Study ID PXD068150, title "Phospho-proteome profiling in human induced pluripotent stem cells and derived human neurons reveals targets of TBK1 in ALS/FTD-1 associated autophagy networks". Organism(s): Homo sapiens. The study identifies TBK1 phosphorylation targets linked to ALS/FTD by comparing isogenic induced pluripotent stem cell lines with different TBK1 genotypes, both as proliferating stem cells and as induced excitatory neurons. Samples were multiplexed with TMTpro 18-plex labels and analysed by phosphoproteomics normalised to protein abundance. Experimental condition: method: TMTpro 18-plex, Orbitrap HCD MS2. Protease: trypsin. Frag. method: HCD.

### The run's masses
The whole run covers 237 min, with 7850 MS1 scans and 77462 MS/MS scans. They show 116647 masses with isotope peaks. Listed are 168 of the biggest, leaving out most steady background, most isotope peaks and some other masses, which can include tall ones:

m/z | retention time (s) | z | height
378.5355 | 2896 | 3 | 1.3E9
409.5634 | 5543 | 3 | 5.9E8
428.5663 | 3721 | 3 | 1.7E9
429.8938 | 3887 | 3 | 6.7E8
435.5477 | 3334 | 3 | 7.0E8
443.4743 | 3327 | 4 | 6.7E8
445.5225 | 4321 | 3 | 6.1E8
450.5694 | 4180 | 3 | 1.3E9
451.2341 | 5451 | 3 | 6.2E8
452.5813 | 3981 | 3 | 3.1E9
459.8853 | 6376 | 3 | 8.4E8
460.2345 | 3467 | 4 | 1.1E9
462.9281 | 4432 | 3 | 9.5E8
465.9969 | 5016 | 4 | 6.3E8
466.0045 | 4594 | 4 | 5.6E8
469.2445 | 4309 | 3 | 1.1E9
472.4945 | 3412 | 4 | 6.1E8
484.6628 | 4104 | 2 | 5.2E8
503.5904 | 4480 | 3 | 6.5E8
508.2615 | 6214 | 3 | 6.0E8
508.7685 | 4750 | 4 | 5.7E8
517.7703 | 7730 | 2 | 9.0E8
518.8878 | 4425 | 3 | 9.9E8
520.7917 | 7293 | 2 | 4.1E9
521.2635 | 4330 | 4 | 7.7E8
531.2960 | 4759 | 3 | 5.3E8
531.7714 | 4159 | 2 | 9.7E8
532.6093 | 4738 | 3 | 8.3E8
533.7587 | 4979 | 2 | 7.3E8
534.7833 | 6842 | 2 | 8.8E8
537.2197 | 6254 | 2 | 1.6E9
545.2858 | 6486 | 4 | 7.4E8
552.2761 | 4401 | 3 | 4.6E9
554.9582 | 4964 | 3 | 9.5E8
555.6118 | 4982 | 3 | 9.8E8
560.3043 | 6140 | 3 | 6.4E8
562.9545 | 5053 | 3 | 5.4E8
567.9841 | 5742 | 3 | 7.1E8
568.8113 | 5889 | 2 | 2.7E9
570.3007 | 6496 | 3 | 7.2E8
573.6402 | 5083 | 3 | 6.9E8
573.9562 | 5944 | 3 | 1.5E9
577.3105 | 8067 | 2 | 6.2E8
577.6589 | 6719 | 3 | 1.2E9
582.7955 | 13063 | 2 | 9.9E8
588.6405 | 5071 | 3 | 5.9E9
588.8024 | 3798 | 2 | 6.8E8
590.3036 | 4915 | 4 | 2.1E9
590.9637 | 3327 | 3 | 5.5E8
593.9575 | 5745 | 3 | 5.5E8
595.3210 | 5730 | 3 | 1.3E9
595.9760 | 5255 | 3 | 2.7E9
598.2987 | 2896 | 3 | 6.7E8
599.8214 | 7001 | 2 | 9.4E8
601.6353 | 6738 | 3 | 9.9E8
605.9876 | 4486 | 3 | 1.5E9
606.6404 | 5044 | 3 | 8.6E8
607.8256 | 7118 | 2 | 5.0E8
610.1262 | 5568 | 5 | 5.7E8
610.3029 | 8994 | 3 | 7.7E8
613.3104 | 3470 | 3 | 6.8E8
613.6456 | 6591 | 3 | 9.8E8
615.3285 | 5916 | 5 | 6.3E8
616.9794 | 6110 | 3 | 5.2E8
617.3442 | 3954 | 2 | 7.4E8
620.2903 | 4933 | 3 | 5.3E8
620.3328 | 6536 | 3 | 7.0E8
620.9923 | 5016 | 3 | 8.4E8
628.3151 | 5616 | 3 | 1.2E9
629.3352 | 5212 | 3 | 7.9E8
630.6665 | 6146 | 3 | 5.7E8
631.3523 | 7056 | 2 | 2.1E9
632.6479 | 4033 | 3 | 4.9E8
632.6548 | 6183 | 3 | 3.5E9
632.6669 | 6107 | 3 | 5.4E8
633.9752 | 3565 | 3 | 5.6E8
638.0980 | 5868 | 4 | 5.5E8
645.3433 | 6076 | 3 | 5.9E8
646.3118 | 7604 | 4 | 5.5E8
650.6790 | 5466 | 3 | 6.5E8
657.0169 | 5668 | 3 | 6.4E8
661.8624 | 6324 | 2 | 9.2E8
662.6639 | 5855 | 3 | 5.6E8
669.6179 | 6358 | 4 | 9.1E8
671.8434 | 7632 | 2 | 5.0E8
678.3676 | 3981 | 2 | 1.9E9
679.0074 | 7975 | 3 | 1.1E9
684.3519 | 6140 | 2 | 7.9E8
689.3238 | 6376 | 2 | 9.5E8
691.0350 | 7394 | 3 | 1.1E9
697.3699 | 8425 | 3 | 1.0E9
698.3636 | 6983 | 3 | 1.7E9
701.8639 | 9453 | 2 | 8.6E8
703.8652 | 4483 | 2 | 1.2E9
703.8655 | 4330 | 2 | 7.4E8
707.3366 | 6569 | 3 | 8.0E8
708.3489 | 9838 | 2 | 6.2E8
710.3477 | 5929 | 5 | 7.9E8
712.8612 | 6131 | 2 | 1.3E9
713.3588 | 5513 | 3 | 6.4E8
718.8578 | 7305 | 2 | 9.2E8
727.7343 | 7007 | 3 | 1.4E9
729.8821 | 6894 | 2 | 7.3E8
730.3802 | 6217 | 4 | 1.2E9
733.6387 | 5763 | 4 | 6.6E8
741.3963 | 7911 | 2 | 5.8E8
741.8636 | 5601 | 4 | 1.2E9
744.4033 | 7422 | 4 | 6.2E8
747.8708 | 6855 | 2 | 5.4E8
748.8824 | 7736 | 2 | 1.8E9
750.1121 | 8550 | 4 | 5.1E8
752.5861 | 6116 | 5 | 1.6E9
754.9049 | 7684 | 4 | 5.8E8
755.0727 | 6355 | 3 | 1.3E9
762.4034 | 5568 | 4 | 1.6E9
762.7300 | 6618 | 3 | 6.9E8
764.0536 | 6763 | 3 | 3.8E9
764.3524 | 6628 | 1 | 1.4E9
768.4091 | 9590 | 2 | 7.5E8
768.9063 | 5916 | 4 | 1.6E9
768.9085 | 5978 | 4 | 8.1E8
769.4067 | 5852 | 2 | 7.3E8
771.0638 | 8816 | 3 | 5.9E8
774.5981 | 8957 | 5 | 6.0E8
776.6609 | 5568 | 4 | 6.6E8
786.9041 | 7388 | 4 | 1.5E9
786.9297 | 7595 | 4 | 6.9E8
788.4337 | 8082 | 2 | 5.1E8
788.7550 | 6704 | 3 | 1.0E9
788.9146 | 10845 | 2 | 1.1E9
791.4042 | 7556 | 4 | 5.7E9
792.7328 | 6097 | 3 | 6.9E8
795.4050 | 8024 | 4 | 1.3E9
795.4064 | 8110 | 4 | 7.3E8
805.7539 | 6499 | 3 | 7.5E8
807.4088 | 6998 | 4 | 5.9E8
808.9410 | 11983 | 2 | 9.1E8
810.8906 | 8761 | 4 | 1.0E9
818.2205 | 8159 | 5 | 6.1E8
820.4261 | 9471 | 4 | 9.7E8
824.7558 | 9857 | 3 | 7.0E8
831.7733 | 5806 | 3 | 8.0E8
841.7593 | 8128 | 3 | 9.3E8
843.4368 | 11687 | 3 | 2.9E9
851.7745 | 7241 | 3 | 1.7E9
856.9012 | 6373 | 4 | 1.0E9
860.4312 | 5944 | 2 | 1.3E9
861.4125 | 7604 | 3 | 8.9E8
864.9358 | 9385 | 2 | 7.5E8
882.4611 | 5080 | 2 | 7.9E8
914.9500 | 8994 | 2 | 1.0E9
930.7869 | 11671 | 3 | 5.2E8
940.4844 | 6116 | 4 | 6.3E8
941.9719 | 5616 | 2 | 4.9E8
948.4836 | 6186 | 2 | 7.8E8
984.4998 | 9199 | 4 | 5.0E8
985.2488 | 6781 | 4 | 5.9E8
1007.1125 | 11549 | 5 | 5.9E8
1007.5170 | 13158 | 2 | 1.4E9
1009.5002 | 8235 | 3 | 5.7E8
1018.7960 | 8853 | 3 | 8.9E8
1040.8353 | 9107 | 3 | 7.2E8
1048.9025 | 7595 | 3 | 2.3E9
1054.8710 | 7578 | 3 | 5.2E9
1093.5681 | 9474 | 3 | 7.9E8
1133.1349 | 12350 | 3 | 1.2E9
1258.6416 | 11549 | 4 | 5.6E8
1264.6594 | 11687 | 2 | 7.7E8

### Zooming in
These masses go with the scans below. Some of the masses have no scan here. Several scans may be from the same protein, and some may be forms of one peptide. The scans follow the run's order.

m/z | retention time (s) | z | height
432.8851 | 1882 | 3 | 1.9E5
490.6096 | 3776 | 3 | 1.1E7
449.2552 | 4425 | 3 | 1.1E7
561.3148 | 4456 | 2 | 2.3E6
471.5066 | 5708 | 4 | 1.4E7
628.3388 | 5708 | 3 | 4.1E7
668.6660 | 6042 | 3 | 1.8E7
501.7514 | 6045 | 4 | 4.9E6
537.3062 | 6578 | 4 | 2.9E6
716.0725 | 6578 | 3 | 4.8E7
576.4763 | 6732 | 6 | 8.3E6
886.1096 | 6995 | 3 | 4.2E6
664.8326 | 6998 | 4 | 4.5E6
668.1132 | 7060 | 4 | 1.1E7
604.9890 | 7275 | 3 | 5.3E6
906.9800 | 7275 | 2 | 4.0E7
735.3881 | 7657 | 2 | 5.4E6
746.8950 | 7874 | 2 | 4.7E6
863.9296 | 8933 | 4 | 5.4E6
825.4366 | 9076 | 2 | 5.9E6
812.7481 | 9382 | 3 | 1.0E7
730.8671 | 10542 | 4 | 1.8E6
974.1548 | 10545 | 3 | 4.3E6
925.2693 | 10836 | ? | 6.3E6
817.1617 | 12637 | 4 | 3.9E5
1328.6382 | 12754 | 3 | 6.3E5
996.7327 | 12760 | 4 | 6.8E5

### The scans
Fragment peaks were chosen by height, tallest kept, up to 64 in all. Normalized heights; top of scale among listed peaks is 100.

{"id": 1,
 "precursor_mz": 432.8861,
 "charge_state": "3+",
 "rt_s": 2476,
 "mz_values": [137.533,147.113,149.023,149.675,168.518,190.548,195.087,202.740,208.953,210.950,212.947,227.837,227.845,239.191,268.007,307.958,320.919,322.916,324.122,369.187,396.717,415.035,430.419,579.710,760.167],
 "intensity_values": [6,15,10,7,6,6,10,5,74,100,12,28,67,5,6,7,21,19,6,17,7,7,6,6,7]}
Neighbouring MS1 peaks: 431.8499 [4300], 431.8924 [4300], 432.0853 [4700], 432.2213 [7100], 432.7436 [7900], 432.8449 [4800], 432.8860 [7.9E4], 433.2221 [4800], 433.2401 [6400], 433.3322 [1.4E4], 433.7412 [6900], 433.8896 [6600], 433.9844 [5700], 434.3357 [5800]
Likeliest peptide: unknown

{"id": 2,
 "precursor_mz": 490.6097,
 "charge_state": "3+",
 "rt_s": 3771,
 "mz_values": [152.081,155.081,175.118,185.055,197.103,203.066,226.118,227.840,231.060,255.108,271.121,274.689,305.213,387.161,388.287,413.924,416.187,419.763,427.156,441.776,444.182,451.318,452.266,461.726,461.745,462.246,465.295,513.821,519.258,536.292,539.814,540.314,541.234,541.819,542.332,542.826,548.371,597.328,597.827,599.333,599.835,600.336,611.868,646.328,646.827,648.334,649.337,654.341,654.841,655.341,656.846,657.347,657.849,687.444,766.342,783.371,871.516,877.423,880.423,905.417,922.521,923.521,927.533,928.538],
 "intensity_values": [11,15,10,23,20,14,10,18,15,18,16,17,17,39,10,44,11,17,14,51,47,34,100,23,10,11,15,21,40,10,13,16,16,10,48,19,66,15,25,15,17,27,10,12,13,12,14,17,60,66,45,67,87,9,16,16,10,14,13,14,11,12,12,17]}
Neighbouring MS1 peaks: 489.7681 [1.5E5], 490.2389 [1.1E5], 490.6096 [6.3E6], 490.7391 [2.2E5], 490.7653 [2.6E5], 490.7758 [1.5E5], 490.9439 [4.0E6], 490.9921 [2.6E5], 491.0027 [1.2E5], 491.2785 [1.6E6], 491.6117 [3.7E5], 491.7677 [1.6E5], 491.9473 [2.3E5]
Likeliest peptide: DDRGPPQRPK[+304.2071], probability 0.99
Marked peaks:
  203.07 a2
  231.06 b2
  271.12 b5(2+)
  274.69 y2(2+)
  305.21 intact tag
  387.16 b3
  413.92 y8(3+)
  416.19 a4
  427.16 b4-NH3
  444.18 b4
  451.32 y1
  452.27 y9(3+)
  461.73 b8(2+)
  465.30 y5(2+)
  513.82 y6(2+)
  541.23 b5
  542.33 y7(2+)
  548.37 y2
  611.87 y8-NH3(2+)
  687.44 y3-NH3
  766.34 b7
  905.42 b8-NH3

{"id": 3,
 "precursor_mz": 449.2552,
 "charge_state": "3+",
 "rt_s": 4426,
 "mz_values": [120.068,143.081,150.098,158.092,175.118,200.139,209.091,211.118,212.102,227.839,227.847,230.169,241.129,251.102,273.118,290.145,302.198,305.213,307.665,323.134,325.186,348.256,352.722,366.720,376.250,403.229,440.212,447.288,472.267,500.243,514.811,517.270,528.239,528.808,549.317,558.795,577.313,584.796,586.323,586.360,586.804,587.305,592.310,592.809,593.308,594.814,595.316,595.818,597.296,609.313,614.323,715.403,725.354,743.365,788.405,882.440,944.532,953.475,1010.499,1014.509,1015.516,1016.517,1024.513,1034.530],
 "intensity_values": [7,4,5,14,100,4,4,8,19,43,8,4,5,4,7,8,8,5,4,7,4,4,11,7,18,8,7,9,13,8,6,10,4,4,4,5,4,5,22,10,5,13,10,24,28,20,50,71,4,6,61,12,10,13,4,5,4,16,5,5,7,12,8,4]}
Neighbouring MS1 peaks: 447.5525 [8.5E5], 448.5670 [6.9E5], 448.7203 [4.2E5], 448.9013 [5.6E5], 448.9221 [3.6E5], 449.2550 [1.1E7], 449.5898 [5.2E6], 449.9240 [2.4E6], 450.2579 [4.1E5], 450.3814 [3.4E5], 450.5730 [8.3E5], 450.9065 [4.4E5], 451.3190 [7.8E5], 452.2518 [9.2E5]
Likeliest peptide: [+304.2071]-AAREPNIDR, probability 0.99
Marked peaks:
  158.09 y1-NH3
  175.12 y1
  212.10 internal-PN
  273.12 y2-NH3
  290.15 y2
  302.20 b3(2+)
  305.21 intact tag
  307.67 y5(2+)
  325.19 internal-PNI
  348.26 a1
  366.72 b4(2+)
  376.25 b1
  403.23 y3
  440.21 internal-PNID
  447.29 b2
  472.27 b6(2+)
  500.24 y4-NH3
  517.27 y4
  528.81 b7(2+)
  577.31 b8-H2O(2+)
  586.32 b8(2+)
  586.36 b3-NH3
  597.30 y5-NH3
  614.32 y5
  715.40 b4-NH3
  725.35 y6-H2O
  743.37 y6
  882.44 y7-NH3
  953.48 y8-NH3

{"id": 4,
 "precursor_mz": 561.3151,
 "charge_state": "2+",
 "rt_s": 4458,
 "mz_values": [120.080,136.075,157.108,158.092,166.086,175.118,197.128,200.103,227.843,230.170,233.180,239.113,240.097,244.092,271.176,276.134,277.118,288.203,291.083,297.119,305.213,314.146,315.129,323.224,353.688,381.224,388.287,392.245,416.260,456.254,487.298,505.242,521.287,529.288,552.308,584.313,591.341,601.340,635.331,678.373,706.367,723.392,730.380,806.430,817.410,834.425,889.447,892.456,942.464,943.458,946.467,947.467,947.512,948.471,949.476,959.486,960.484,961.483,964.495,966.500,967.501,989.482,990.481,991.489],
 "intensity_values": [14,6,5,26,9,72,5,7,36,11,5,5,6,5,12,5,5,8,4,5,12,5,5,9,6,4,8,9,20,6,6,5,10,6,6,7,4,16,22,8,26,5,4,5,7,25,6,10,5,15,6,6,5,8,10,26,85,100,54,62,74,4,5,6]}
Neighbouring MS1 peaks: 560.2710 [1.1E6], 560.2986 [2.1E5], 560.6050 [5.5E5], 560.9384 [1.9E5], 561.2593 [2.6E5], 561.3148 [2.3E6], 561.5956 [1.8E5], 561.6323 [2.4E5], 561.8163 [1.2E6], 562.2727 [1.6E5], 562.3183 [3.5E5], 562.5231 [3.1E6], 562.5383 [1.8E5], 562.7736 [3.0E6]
Likeliest peptide: [+304.2071]-SENAQLR, probability 0.99
Marked peaks:
  157.11 y1-H2O
  158.09 y1-NH3
  175.12 y1
  271.18 y2-NH3
  288.20 y2
  297.12 internal-ENA-H2O
  305.21 intact tag
  314.15 internal-NAQ
  315.13 internal-ENA
  392.25 b1
  416.26 y3
  487.30 y4
  521.29 b2
  552.31 precursor-H2O(2+)
  584.31 y5-NH3
  601.34 y5
  635.33 b3
  678.37 a4
  706.37 b4
  730.38 y6
  806.43 a5
  834.43 b5
  947.51 b6

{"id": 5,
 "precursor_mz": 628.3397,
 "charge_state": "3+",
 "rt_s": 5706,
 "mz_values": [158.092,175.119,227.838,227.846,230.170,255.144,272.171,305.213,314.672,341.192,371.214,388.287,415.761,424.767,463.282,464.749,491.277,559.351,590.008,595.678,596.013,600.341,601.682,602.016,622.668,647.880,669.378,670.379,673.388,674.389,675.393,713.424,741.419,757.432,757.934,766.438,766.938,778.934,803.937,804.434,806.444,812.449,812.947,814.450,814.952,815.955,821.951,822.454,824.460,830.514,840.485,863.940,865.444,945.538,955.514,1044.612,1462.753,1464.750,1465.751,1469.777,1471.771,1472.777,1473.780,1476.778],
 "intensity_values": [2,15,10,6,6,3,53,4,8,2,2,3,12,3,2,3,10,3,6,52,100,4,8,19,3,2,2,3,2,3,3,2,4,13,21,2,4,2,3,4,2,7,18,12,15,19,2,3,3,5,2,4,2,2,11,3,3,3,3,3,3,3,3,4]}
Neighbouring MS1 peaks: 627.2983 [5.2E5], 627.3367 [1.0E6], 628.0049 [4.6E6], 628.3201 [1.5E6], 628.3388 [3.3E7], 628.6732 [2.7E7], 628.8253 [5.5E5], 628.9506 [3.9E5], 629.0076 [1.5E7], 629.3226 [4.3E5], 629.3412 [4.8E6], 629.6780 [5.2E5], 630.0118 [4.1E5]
Likeliest peptide: [+304.2071]-GEHLVDGK[+304.2071]S[+79.9663]PR, probability 0.99
Marked peaks:
  158.09 y1-NH3
  175.12 y1
  255.14 y2-NH3
  272.17 y2
  305.21 intact tag
  314.67 b3(2+)
  341.19 y3-H3PO4
  371.21 b4(2+)
  415.76 y5-H3PO4(2+)
  463.28 a2
  464.75 y5(2+)
  491.28 b2
  595.68 precursor-H3PO4(3+)
  596.01 precursor-H3PO4(3+)+i
  600.34 a3
  622.67 precursor-NH3(3+)
  647.88 y9-H3PO4(2+)
  713.42 a4
  741.42 b4
  757.43 b9-H3PO4(2+)
  757.93 b9-H3PO4(2+)+i
  830.51 y5-H3PO4
  840.49 b5
  945.54 y6-H3PO4
  955.51 b6
  1044.61 y7-H3PO4

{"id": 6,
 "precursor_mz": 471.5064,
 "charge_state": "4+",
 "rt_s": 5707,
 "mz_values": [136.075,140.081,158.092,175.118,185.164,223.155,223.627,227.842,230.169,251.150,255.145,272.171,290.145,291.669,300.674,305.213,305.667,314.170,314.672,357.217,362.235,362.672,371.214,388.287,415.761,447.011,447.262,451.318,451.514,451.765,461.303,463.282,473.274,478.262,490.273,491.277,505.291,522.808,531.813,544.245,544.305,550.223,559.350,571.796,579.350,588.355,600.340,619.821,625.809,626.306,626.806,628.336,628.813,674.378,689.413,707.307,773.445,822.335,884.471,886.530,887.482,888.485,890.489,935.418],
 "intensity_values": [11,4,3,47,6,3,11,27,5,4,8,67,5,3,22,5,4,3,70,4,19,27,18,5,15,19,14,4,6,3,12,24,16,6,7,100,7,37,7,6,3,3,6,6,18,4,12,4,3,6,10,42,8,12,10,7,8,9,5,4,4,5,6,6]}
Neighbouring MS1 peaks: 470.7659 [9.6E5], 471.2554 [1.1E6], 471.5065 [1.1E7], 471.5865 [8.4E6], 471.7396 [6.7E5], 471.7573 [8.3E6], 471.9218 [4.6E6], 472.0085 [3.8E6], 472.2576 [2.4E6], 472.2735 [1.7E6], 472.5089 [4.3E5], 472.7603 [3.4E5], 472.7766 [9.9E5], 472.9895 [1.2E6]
The same neutral mass as scan 5, at another charge and at about the same time. The peaks in common include that scan's b2, b3(2+), b4(2+), y1 and y2.
Likeliest peptide: [+304.2071]-GEHLVDGK[+304.2071]S[+79.9663]PR, probability 0.99
Marked peaks:
  158.09 y1-NH3
  175.12 y1
  223.16 internal-HL-CO
  251.15 internal-HL
  255.15 y2-NH3
  272.17 y2
  305.21 intact tag
  305.67 b3-H2O(2+)
  314.67 b3(2+)
  362.24 b1
  371.21 b4(2+)
  415.76 y5-H3PO4(2+)
  447.01 precursor-H3PO4(4+)
  447.26 precursor-H3PO4(4+)+i
  463.28 a2
  478.26 b6(2+)
  491.28 b2
  522.81 y7-H3PO4(2+)
  571.80 y7(2+)
  579.35 y8-H3PO4(2+)
  600.34 a3
  619.82 y8-NH3(2+)
  628.34 b3

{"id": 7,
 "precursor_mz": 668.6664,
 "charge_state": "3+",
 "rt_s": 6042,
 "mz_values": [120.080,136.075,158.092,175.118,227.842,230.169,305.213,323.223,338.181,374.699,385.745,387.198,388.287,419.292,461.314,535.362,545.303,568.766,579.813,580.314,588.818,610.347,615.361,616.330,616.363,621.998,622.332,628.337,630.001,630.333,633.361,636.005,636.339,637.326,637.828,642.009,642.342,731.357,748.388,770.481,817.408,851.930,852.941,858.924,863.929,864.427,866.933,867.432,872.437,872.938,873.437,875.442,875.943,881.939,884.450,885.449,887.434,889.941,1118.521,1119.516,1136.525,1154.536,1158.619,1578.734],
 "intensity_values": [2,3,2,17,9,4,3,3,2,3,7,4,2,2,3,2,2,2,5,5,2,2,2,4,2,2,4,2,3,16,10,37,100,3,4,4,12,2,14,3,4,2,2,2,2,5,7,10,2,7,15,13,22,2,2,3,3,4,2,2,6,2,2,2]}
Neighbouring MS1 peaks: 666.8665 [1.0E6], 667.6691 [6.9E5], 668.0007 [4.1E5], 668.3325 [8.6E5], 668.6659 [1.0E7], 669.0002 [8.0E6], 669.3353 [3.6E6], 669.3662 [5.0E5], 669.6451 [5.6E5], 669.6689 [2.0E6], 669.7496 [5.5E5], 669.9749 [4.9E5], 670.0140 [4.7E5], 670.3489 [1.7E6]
Likeliest peptide: [+304.2071]-RGDDS[+79.9663]FGDK[+304.2071]YR, probability 0.99
Marked peaks:
  120.08 immonium F
  136.08 immonium Y
  158.09 y1-NH3
  175.12 y1
  305.21 intact tag
  338.18 y2
  374.70 b4(2+)
  385.75 y3(2+)
  461.31 b1
  545.30 y6(2+)
  568.77 b8-H3PO4(2+)
  579.81 y7-H3PO4(2+)
  580.31 y7-H3PO4(2+)+i
  616.33 b3-NH3
  633.36 b3
  636.01 precursor-H3PO4(3+)
  637.33 y8-H3PO4(2+)
  637.83 y8-H3PO4(2+)+i
  731.36 b4-NH3
  748.39 b4
  770.48 y3
  817.41 b5-H3PO4
  1136.53 b8-H3PO4
  1158.62 y7-H3PO4

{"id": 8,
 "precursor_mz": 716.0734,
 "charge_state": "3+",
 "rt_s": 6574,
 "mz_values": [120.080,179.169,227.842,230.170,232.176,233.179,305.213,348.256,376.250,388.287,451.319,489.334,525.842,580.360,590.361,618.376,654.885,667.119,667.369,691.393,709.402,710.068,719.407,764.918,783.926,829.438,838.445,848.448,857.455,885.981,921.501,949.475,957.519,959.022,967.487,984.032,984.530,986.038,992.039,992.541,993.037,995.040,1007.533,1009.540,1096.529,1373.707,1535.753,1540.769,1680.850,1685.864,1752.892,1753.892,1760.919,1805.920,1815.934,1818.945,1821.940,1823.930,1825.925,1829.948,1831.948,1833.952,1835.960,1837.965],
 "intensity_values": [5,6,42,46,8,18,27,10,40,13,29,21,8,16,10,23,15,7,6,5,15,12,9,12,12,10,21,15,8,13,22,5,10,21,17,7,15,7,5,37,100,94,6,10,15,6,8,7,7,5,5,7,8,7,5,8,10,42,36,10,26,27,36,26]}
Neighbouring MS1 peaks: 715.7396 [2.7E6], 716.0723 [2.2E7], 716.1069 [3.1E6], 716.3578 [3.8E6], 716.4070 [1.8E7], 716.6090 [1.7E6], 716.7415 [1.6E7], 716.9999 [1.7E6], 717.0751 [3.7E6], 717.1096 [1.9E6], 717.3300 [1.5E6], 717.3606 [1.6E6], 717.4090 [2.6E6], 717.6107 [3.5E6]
Likeliest peptide: [+304.2071]-ALEK[+304.2071]EEEEEK[+304.2071], probability 0.99
Marked peaks:
  305.21 intact tag
  348.26 a1
  376.25 b1
  451.32 y1
  489.33 b2
  525.84 b4(2+)
  580.36 y2
  590.36 b5(2+)
  618.38 b3
  654.89 b6(2+)
  691.39 y3-H2O
  709.40 y3
  710.07 precursor-H2O(3+)
  719.41 b7(2+)
  764.92 y7(2+)
  783.93 b8(2+)
  829.44 y8(2+)
  838.45 y4
  848.45 b9(2+)
  885.98 y9(2+)
  949.48 y5-H2O
  967.49 y5
  1096.53 y6

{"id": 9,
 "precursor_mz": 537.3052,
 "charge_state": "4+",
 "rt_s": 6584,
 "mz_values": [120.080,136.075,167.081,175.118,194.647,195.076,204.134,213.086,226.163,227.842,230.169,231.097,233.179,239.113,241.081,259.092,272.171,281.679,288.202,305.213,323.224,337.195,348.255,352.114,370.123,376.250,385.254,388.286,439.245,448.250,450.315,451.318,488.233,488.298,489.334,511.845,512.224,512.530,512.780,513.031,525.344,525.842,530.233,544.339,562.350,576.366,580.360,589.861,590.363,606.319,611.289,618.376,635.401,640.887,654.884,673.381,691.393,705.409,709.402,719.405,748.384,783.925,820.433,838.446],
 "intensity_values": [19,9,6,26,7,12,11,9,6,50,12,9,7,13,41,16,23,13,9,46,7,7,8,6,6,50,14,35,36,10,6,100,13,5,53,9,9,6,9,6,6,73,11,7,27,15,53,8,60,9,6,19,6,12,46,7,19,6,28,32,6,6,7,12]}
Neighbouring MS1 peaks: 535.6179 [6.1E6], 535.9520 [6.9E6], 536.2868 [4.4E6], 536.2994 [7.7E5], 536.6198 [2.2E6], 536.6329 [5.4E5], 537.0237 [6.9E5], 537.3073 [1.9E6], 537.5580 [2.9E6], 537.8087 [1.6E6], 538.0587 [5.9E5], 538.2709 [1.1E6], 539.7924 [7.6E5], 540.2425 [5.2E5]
Same neutral mass as scan 8, in a different charge state and at about the same time. Recurring here: scan 8's b5(2+), b6(2+), b7(2+), b8(2+), y1, y2, y3 and y4.
Likeliest peptide: [+304.2071]-ALEK[+304.2071]EEEEEK[+304.2071], probability 0.99
Marked peaks:
  226.16 y1(2+)
  231.10 internal-EE-CO
  241.08 internal-EE-H2O
  259.09 internal-EE
  281.68 y2-H2O(2+)
  305.21 intact tag
  348.26 a1
  376.25 b1
  451.32 y1
  489.33 b2
  525.84 b4(2+)
  562.35 y2-H2O
  580.36 y2
  590.36 b5(2+)
  618.38 b3
  654.88 b6(2+)
  691.39 y3-H2O
  709.40 y3
  719.41 b7(2+)
  783.93 b8(2+)
  820.43 y4-H2O
  838.45 y4

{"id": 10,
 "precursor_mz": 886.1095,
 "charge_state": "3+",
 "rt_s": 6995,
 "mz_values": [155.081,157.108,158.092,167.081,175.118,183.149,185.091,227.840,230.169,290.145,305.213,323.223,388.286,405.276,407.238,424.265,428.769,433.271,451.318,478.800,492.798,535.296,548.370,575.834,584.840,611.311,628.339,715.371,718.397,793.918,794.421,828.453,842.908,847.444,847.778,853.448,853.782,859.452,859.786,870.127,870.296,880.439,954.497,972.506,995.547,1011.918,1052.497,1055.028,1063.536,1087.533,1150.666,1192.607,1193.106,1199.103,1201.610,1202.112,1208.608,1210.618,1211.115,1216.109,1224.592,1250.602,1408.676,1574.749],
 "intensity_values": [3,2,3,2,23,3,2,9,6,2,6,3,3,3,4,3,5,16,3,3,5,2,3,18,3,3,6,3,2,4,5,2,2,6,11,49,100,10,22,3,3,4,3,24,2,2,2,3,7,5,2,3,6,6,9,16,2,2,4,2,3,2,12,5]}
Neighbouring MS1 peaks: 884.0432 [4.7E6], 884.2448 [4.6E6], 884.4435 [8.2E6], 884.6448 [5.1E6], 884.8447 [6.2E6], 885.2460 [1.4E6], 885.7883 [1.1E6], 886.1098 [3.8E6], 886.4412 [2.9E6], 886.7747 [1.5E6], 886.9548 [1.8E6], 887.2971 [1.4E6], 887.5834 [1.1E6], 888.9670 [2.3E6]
Likeliest peptide: [+304.2071]-QPGLRQPS[+79.9663]PSHDGSLSPLQDR, probability 0.99
Marked peaks:
  155.08 internal-PG
  157.11 y1-H2O
  158.09 y1-NH3
  167.08 internal-PS-H2O
  175.12 y1
  185.09 internal-PS
  290.15 y2
  305.21 intact tag
  405.28 a1
  424.27 internal-PGLR
  428.77 b5(2+)
  433.27 b1
  492.80 b6(2+)
  575.83 b8-H3PO4(2+)
  611.31 y5-NH3
  628.34 y5
  715.37 y6
  793.92 b12-H3PO4(2+)
  794.42 b12-H3PO4(2+)+i
  828.45 y7
  842.91 b12(2+)
  853.45 precursor-H3PO4(3+)
  853.78 precursor-H3PO4(3+)+i
  880.44 precursor-NH3(3+)
  954.50 y9-H2O
  972.51 y9
  1087.53 y10
  1150.67 b8-H3PO4
  1192.61 b20-H3PO4(2+)
  1193.11 b20-H3PO4(2+)+i
  1224.59 y11
  1408.68 y13
  1574.75 y15-H3PO4

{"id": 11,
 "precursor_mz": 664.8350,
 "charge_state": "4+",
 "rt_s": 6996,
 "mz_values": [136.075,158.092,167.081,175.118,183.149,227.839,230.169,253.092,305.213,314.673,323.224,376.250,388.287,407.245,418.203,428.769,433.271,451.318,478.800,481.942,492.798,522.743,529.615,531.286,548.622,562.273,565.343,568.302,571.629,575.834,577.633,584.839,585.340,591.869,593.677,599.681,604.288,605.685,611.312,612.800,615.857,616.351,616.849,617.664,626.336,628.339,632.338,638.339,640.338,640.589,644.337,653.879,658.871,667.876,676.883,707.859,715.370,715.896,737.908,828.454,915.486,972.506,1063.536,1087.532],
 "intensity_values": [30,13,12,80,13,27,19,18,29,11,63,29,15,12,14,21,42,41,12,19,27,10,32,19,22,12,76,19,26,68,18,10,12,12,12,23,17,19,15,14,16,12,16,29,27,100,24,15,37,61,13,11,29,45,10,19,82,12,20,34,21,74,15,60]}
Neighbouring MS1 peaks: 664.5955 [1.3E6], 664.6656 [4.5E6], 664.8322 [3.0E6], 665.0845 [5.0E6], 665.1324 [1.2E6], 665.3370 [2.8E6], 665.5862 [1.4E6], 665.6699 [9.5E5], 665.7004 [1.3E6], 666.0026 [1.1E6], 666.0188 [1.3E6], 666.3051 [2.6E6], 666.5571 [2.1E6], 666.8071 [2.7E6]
The same neutral mass as scan 10, in a different charge state and at about the same time. The peaks in common include scan 10's b5(2+), b6(2+), y1, y5, y6, y7, y9 and y10.
Likeliest peptide: [+304.2071]-QPGLRQPS[+79.9663]PSHDGSLSPLQDR, probability 0.90; else [+304.2071]-QPGLRQPSPS[+79.9663]HDGSLSPLQDR, probability 0.10
Marked peaks (best match):
  158.09 y1-NH3
  175.12 y1
  253.09 internal-HD
  305.21 intact tag
  314.67 y5(2+)
  418.20 y3
  428.77 b5(2+)
  433.27 b1
  492.80 b6(2+)
  531.29 y4
  562.27 b12(3+)
  575.83 b8-H3PO4(2+)
  604.29 y11-NH3(2+)
  611.31 y5-NH3
  612.80 y11(2+)
  628.34 y5
  640.34 precursor-H3PO4(4+)
  640.59 precursor-H3PO4(4+)+i
  667.88 b10-H3PO4(2+)
  707.86 b10-H2O(2+)
  715.37 y6
  828.45 y7
  915.49 y8
  972.51 y9
  1087.53 y10

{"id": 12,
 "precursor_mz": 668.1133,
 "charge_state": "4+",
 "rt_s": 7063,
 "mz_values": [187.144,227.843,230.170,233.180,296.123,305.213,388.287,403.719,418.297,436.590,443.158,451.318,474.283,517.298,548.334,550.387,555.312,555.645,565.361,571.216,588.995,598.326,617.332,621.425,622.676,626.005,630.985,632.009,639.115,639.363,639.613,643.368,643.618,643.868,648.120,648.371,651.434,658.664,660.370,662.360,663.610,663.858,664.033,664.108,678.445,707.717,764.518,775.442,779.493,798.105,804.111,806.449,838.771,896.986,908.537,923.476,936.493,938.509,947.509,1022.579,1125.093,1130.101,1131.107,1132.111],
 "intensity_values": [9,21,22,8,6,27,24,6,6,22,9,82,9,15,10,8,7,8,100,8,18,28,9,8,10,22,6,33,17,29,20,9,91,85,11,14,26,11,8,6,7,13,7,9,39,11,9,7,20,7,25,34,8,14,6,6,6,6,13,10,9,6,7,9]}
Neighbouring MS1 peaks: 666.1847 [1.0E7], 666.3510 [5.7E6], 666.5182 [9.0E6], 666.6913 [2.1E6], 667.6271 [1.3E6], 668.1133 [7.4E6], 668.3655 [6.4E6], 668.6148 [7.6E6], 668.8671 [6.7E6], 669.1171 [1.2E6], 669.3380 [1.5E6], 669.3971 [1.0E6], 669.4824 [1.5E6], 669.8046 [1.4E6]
Likeliest peptide: [+304.2071]-RESEK[+304.2071]S[+79.9663]LENETLNK[+304.2071], probability 0.90; else [+304.2071]-RES[+79.9663]EK[+304.2071]SLENETLNK[+304.2071], probability 0.10
Marked peaks (best match):
  305.21 intact tag
  403.72 b4(2+)
  451.32 y1
  548.33 y2-NH3
  565.36 y2
  630.99 b10(3+)
  643.62 precursor-H3PO4(4+)
  643.87 precursor-H3PO4(4+)+i
  663.61 precursor-H2O(4+)
  663.86 precursor-NH3(4+)
  664.11 precursor-NH3(4+)+i
  678.45 y3
  775.44 b8-H3PO4(2+)
  779.49 y4
  896.99 b10-H3PO4(2+)
  908.54 y5
  947.51 b11-H3PO4(2+)
  1022.58 y6

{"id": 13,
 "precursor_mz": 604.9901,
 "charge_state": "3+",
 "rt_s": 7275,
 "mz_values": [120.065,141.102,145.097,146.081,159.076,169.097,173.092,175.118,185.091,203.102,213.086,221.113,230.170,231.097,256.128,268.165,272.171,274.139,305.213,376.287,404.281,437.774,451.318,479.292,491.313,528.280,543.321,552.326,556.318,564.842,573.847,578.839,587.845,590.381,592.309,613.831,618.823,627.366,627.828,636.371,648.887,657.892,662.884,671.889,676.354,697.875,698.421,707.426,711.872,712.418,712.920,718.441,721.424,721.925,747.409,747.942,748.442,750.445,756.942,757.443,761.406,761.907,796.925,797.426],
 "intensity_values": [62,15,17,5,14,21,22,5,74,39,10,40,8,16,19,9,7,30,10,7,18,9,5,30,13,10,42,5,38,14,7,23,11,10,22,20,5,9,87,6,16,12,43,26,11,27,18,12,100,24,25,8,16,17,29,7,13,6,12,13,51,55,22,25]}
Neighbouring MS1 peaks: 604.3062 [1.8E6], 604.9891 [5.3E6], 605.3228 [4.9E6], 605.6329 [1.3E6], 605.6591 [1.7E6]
Likeliest peptide: [+304.2071]-VSVQRT[+79.9663]QAPAVATT, probability 0.99
Marked peaks:
  120.07 y1
  141.10 internal-AP-CO
  145.10 internal-AT-CO
  169.10 internal-AP
  173.09 internal-AT
  203.10 y2-H2O
  221.11 y2
  268.17 internal-PAV
  274.14 y3-H2O
  305.21 intact tag
  376.29 a1
  404.28 b1
  437.77 b5(2+)
  479.29 b6-H3PO4(2+)
  491.31 b2
  528.28 b6(2+)
  543.32 b7-H3PO4(2+)
  578.84 b8-H3PO4(2+)
  590.38 b3
  592.31 b7(2+)
  618.82 b8-H2O(2+)
  627.37 b9-H3PO4(2+)
  627.83 b8(2+)
  662.88 b10-H3PO4(2+)
  676.35 b9(2+)
  711.87 b10(2+)
  712.42 b11-H3PO4(2+)
  712.92 b11-H3PO4(2+)+i
  718.44 b4
  747.94 b12-H3PO4(2+)
  761.41 b11(2+)
  761.91 b11(2+)+i
  796.93 b12(2+)
  797.43 b12(2+)+i

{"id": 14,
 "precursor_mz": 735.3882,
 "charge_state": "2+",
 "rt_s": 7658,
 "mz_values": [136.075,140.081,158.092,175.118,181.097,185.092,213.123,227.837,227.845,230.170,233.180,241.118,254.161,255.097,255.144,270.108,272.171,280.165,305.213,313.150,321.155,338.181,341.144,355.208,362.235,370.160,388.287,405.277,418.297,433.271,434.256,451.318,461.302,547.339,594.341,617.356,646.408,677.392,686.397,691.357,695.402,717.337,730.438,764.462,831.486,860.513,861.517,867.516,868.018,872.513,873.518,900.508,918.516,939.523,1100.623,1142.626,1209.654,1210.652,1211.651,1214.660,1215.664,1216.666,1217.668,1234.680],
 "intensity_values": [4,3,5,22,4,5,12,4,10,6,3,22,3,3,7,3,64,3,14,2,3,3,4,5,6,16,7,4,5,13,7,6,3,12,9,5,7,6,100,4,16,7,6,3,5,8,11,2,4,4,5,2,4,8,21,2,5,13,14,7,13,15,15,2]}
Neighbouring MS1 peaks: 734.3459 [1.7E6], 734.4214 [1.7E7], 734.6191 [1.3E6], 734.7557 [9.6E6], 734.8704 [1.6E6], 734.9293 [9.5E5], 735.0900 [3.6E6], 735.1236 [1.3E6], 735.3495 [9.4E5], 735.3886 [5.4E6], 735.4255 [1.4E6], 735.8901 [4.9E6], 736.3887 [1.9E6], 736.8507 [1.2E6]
Likeliest peptide: [+304.2071]-GAPSITSVT[+79.9663]PR, probability 0.99
Marked peaks:
  158.09 y1-NH3
  175.12 y1
  185.09 internal-PS
  254.16 y2-H2O
  255.14 y2-NH3
  272.17 y2
  305.21 intact tag
  355.21 y3-H3PO4
  362.24 b1
  405.28 a2
  433.27 b2
  617.36 b4
  686.40 precursor-H3PO4(2+)
  730.44 b5
  831.49 b6
  900.51 b7-H2O
  918.52 b7
  939.52 y9-H3PO4
  1100.62 b9-H3PO4

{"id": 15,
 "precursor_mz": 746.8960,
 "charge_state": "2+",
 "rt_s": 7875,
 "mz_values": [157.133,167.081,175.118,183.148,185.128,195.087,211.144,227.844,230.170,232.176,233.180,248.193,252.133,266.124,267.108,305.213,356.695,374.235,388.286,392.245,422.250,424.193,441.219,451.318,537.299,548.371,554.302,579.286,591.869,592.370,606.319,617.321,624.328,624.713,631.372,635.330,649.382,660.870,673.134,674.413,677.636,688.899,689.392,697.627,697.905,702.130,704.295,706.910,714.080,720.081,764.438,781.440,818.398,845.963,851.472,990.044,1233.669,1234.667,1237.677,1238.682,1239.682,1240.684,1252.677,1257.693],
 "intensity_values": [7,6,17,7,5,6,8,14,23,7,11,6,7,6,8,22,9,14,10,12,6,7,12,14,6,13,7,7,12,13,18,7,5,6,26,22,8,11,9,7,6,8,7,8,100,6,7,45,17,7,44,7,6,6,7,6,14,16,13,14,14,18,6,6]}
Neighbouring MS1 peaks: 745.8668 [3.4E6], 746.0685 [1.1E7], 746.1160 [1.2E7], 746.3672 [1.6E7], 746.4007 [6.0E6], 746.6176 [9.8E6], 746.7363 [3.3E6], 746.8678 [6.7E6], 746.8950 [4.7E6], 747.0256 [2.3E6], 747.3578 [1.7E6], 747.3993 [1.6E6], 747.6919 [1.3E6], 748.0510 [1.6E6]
Likeliest peptide: [+304.2071]-SLGS[+79.9663]PLLHER, probability 0.70; else [+304.2071]-S[+79.9663]LGSPLLHER, probability 0.30
Marked peaks (best match):
  175.12 y1
  305.21 intact tag
  392.25 b1
  424.19 y3-NH3
  441.22 y3
  554.30 y4
  631.37 b4-H3PO4
  697.91 precursor-H3PO4(2+)
  764.44 y6

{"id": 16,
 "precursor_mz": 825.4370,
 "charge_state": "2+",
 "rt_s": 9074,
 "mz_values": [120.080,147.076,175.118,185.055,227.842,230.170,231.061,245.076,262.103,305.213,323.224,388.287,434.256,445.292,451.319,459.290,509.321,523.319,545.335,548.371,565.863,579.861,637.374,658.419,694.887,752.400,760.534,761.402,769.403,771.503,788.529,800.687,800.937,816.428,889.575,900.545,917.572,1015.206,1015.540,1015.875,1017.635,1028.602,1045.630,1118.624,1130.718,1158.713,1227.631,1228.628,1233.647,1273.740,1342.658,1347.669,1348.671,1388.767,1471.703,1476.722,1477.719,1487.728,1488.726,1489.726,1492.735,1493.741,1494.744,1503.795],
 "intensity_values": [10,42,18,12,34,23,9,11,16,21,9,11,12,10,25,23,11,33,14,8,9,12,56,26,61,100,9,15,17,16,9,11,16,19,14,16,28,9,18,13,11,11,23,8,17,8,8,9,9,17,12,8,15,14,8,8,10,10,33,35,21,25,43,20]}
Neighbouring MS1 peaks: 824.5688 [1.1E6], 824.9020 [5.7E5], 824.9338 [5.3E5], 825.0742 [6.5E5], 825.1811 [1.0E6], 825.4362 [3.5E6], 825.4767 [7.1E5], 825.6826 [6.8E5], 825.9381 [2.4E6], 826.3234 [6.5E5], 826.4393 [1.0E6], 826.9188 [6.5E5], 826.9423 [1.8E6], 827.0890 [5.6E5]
Likeliest peptide: [+304.2071]-RTLLEQLDDDQ, probability 0.99
Marked peaks:
  147.08 y1
  231.06 internal-DD
  245.08 y2-NH3
  262.10 y2
  305.21 intact tag
  459.29 b5(2+)
  523.32 b6(2+)
  545.34 b2-NH3
  579.86 b7(2+)
  637.37 b8(2+)
  658.42 b3-NH3
  694.89 b9(2+)
  752.40 b10(2+)
  760.53 a4
  771.50 b4-NH3
  788.53 b4
  816.43 precursor-H2O(2+)
  889.58 a5
  900.55 b5-NH3
  917.57 b5
  1017.64 a6
  1028.60 b6-NH3
  1045.63 b6
  1130.72 a7
  1158.71 b7
  1273.74 b8
  1388.77 b9
  1503.80 b10

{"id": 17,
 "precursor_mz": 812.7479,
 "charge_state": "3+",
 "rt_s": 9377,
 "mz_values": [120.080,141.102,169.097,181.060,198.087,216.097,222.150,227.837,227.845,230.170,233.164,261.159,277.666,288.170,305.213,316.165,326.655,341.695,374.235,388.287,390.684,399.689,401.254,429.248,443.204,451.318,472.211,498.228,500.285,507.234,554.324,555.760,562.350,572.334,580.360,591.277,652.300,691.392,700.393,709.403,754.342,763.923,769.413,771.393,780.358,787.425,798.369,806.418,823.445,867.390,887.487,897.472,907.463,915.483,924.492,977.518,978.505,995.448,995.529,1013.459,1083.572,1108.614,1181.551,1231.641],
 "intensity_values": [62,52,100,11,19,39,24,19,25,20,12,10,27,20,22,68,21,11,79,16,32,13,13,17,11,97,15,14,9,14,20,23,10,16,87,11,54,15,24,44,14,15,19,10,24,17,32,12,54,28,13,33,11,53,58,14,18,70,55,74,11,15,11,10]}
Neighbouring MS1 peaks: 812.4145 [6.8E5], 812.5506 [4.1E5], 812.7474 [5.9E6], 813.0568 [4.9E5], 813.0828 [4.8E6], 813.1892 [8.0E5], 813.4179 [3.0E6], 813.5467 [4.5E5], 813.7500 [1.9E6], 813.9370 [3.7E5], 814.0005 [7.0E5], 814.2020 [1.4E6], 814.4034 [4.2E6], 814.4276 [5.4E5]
Likeliest peptide: [+304.2071]-S[+79.9663]PTQSQPAFLATNEEK[+304.2071], probability 0.99
Marked peaks:
  120.08 immonium F
  141.10 internal-PA-CO
  169.10 internal-PA
  198.09 internal-QS-H2O
  216.10 internal-QS
  233.16 internal-FL-CO
  261.16 internal-FL
  305.21 intact tag
  316.17 internal-PAF
  429.25 internal-PAFL
  451.32 y1
  472.21 b1
  500.29 internal-PAFLA
  562.35 y2-H2O
  572.33 b3-H3PO4
  580.36 y2
  652.30 b3-H2O
  691.39 y3-H2O
  700.39 b4-H3PO4
  709.40 y3
  780.36 b4-H2O
  787.43 b5-H3PO4
  798.37 b4
  806.42 y4-NH3
  823.45 y4
  867.39 b5-H2O
  907.46 y5-NH3
  915.48 b6-H3PO4
  924.49 y5
  977.52 y6-H2O
  978.51 y6-NH3
  995.45 b6-H2O
  995.53 y6
  1013.46 b6
  1083.57 b8-H3PO4
  1108.61 y7
  1181.55 b8

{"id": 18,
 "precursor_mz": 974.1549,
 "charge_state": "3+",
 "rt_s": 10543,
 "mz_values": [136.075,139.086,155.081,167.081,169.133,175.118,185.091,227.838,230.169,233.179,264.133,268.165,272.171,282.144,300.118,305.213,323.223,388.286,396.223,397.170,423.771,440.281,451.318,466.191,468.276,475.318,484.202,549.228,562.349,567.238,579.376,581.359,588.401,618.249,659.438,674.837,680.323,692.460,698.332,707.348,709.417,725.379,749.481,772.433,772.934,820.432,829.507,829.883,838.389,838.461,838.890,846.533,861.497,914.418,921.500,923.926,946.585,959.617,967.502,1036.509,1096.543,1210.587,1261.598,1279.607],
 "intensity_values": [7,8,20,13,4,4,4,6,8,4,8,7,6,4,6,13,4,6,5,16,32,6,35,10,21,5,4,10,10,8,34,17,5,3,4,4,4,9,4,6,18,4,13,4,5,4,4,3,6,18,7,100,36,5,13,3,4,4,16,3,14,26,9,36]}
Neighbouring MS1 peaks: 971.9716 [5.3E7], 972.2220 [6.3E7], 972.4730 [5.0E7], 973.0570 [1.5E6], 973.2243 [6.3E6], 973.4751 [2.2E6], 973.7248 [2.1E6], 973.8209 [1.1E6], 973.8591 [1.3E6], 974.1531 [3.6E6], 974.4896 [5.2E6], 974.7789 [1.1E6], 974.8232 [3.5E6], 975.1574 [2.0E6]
Likeliest peptide: [+304.2071]-YLQEEENS[+79.9663]PPSDSTIPGIQK[+304.2071], probability 0.98
Marked peaks:
  136.08 immonium Y
  155.08 internal-PG
  167.08 internal-PS-H2O
  185.09 internal-PS
  264.13 internal-PPS-H2O
  268.17 internal-IPG
  282.14 internal-PPS
  300.12 internal-PSD
  305.21 intact tag
  396.22 internal-PGIQ
  397.17 internal-PPSD
  423.77 y5(2+)
  440.28 a1
  451.32 y1
  468.28 b1
  484.20 internal-PPSDS
  562.35 y2-NH3
  579.38 y2
  581.36 b2
  692.46 y3
  709.42 b3
  749.48 y4
  772.43 y12(2+)
  772.93 y12(2+)+i
  829.51 y5-NH3
  838.46 b4
  846.53 y5
  959.62 y6
  967.50 b5
  1096.54 b6
  1210.59 b7
  1279.61 b8-H3PO4

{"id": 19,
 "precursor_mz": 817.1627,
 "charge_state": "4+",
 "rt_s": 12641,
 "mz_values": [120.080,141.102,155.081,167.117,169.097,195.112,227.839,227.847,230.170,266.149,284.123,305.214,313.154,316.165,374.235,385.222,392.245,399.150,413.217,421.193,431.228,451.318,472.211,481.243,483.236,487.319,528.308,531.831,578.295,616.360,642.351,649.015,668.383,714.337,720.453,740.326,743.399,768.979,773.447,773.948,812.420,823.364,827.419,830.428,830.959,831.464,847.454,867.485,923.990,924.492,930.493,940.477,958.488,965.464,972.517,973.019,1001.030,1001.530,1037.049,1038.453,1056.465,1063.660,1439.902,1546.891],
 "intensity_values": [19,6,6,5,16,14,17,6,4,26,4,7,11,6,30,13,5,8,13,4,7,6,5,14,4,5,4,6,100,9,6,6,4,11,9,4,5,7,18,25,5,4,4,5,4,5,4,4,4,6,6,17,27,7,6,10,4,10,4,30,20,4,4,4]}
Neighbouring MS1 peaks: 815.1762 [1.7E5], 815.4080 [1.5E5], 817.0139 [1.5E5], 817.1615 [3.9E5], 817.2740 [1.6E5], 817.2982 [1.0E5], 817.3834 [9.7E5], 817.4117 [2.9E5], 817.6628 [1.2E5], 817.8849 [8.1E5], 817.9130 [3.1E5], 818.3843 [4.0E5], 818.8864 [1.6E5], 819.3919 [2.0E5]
Likeliest peptide: [+304.2071]-S[+79.9663]LELS[+79.9663]SLAGPGEDPLSADSLGK[+304.2071]PTR, probability 0.50; else [+304.2071]-S[+79.9663]LELSS[+79.9663]LAGPGEDPLSADSLGK[+304.2071]PTR, probability 0.35
Marked peaks (best match):
  305.21 intact tag
  472.21 b1
  487.32 b2-H3PO4
  531.83 y7(2+)
  616.36 b3-H3PO4
  668.38 y10(2+)
  714.34 b3
  773.45 y12(2+)
  773.95 y12(2+)+i
  827.42 b4
  830.96 y13(2+)
  831.46 y13(2+)+i
  923.99 y15(2+)
  924.49 y15(2+)+i
  972.52 y16(2+)
  973.02 y16(2+)+i
  1001.03 y17(2+)
  1001.53 y17(2+)+i

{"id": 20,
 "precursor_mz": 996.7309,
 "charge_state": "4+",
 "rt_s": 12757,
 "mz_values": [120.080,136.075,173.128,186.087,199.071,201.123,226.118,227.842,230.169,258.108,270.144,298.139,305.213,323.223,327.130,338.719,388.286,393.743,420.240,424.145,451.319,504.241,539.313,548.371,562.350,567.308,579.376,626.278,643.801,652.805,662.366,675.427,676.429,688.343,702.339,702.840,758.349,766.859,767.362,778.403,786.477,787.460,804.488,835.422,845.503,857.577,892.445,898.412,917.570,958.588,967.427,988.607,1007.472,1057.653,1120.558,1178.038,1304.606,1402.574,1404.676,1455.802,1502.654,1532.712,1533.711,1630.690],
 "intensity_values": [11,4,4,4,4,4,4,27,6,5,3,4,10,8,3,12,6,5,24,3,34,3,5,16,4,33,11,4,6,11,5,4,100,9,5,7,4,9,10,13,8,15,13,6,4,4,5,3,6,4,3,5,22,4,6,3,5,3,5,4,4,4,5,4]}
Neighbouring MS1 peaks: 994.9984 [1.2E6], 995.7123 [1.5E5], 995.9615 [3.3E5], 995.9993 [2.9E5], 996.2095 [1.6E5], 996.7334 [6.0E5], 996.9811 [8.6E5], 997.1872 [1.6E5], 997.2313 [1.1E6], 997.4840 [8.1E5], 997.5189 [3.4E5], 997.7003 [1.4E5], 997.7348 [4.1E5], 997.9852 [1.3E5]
Likeliest peptide: [+304.2071]-DFPNGGDLS[+79.9663]DVEFDSSLSNASGAESLAIQPQK[+304.2071], probability 0.90
Marked peaks:
  120.08 immonium F
  173.13 internal-SL-CO
  186.09 internal-NA
  201.12 internal-SL
  226.12 internal-QP
  258.11 internal-GAE
  305.21 intact tag
  338.72 y3(2+)
  420.24 b1
  451.32 y1
  539.31 a2
  562.35 y2-NH3
  567.31 b2
  579.38 y2
  676.43 y3
  778.40 b4
  786.48 y4-H2O
  787.46 y4-NH3
  804.49 y4
  835.42 b5
  892.45 b6
  917.57 y5
  988.61 y6
  1007.47 b7
  1120.56 b8
  1304.61 b10-H3PO4
  1402.57 b10
  1532.71 b12-H3PO4
  1533.71 b12-H3PO4+i
  1630.69 b12

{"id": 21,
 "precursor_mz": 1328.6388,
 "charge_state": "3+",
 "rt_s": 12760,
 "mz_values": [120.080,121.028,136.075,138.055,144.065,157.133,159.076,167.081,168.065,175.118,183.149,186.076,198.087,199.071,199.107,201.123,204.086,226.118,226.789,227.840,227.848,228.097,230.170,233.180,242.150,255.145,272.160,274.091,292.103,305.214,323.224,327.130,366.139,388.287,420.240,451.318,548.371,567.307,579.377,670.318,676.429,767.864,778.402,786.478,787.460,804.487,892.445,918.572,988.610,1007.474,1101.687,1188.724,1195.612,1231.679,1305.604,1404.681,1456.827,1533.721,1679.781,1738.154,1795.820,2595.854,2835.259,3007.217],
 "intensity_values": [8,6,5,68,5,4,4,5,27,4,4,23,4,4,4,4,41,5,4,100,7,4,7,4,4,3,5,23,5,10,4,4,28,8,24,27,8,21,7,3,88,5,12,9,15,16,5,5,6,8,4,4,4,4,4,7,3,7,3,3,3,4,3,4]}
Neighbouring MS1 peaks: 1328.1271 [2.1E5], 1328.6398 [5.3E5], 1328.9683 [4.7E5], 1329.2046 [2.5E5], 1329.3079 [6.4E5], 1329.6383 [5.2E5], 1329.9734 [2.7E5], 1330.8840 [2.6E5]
Likeliest peptide: [+304.2071]-DFPNGGDLS[+79.9663]DVEFDSSLSNASGAESLAIQPQK[+304.2071], probability 0.45; else [+304.2071]-DFPNGGDLSDVEFDSSLSNAS[+79.9663]GAESLAIQPQK[+304.2071], probability 0.10; else [+304.2071]-DFPNGGDLSDVEFDS[+79.9663]SLSNASGAESLAIQPQK[+304.2071], probability 0.10; else [+304.2071]-DFPNGGDLSDVEFDSSLS[+79.9663]NASGAESLAIQPQK[+304.2071], probability 0.10; else something unlisted, probability 0.25
Marked peaks (best match):
  120.08 immonium F
  272.16 internal-SLA
  305.21 intact tag
  420.24 b1
  451.32 y1
  567.31 b2
  579.38 y2
  676.43 y3
  778.40 b4
  786.48 y4-H2O
  787.46 y4-NH3
  804.49 y4
  892.45 b6
  988.61 y6
  1007.47 b7
  1101.69 y7
  1188.72 y8
  1679.78 b13-H3PO4

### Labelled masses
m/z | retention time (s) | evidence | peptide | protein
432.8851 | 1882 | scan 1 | unknown | -
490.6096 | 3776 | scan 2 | DDRGPPQRPK[+304.2071] | EIF4B
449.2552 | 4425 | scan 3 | [+304.2071]-AAREPNIDR | EIF4B
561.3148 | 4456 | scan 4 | [+304.2071]-SENAQLR | CCDC14
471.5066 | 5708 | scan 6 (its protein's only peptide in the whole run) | [+304.2071]-GEHLVDGK[+304.2071]S[+79.9663]PR | RASGRF2 (rests on one peptide)
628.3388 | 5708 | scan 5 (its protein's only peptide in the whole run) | [+304.2071]-GEHLVDGK[+304.2071]S[+79.9663]PR | RASGRF2 (rests on one peptide)
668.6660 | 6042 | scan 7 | [+304.2071]-RGDDS[+79.9663]FGDK[+304.2071]YR | EIF4B
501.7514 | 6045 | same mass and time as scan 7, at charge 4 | [+304.2071]-RGDDS[+79.9663]FGDK[+304.2071]YR | EIF4B
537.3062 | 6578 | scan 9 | [+304.2071]-ALEK[+304.2071]EEEEEK[+304.2071] | PRPF40A
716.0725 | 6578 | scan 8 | [+304.2071]-ALEK[+304.2071]EEEEEK[+304.2071] | PRPF40A
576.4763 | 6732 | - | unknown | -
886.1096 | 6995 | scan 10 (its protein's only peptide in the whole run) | [+304.2071]-QPGLRQPS[+79.9663]PSHDGSLSPLQDR | PPP1R14A (rests on one peptide)
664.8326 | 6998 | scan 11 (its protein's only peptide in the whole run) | [+304.2071]-QPGLRQPS[+79.9663]PSHDGSLSPLQDR (site uncertain) | PPP1R14A (rests on one peptide)
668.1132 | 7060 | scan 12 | [+304.2071]-RESEK[+304.2071]S[+79.9663]LENETLNK[+304.2071] (site uncertain) | EIF4B
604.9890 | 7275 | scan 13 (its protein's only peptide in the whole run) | [+304.2071]-VSVQRT[+79.9663]QAPAVATT | RPS2 (rests on one peptide)
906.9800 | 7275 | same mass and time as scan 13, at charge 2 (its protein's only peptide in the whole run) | [+304.2071]-VSVQRT[+79.9663]QAPAVATT | RPS2 (rests on one peptide)
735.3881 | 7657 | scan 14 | [+304.2071]-GAPSITSVT[+79.9663]PR | TANK
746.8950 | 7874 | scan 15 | [+304.2071]-SLGS[+79.9663]PLLHER (site uncertain) | TANK
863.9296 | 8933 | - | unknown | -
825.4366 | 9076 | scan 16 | [+304.2071]-RTLLEQLDDDQ | PRPF40A
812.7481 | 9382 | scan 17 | [+304.2071]-S[+79.9663]PTQSQPAFLATNEEK[+304.2071] | CCDC14
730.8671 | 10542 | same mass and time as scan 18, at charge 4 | [+304.2071]-YLQEEENS[+79.9663]PPSDSTIPGIQK[+304.2071] | CDKAL1
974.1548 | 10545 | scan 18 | [+304.2071]-YLQEEENS[+79.9663]PPSDSTIPGIQK[+304.2071] | CDKAL1
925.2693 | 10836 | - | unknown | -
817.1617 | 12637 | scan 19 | [+304.2071]-S[+79.9663]LELS[+79.9663]SLAGPGEDPLSADSLGK[+304.2071]PTR (site uncertain) | MTMR3
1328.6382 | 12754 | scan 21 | [+304.2071]-DFPNGGDLS[+79.9663]DVEFDSSLSNASGAESLAIQPQK[+304.2071] (only a guess) | MTMR3, if the peptide is right
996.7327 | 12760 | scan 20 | [+304.2071]-DFPNGGDLS[+79.9663]DVEFDSSLSNASGAESLAIQPQK[+304.2071] | MTMR3

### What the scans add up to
- Scans 2, 3, 7 and 12: 4 peptides of Eukaryotic translation initiation factor 4B (EIF4B, P23588). These scans cover residues 79-87, 215-225, 324-333 and 440-453 of its 611 residues.
- Scans 4 and 17: 2 peptides of Coiled-coil domain-containing protein 14 (CCDC14, Q49A88). These scans cover residues 374-389 and 489-495 of its 953 residues.
- Scans 8, 9 and 16: 2 peptides of Pre-mRNA-processing factor 40 homolog A (PRPF40A, O75400). These scans cover residues 587-596 and 947-957 of its 957 residues.
- Scans 14 and 15: 2 peptides of TRAF family member-associated NF-kappa-B activator (TANK, Q92844). These scans cover residues 126-135 and 205-215 of its 425 residues.
- Scans 19 and 20: 2 peptides of Phosphatidylinositol-3,5-bisphosphate 3-phosphatase MTMR3 (MTMR3, Q13615). These scans cover residues 280-311 and 647-671 of its 1198 residues. Scan 21 may belong here too.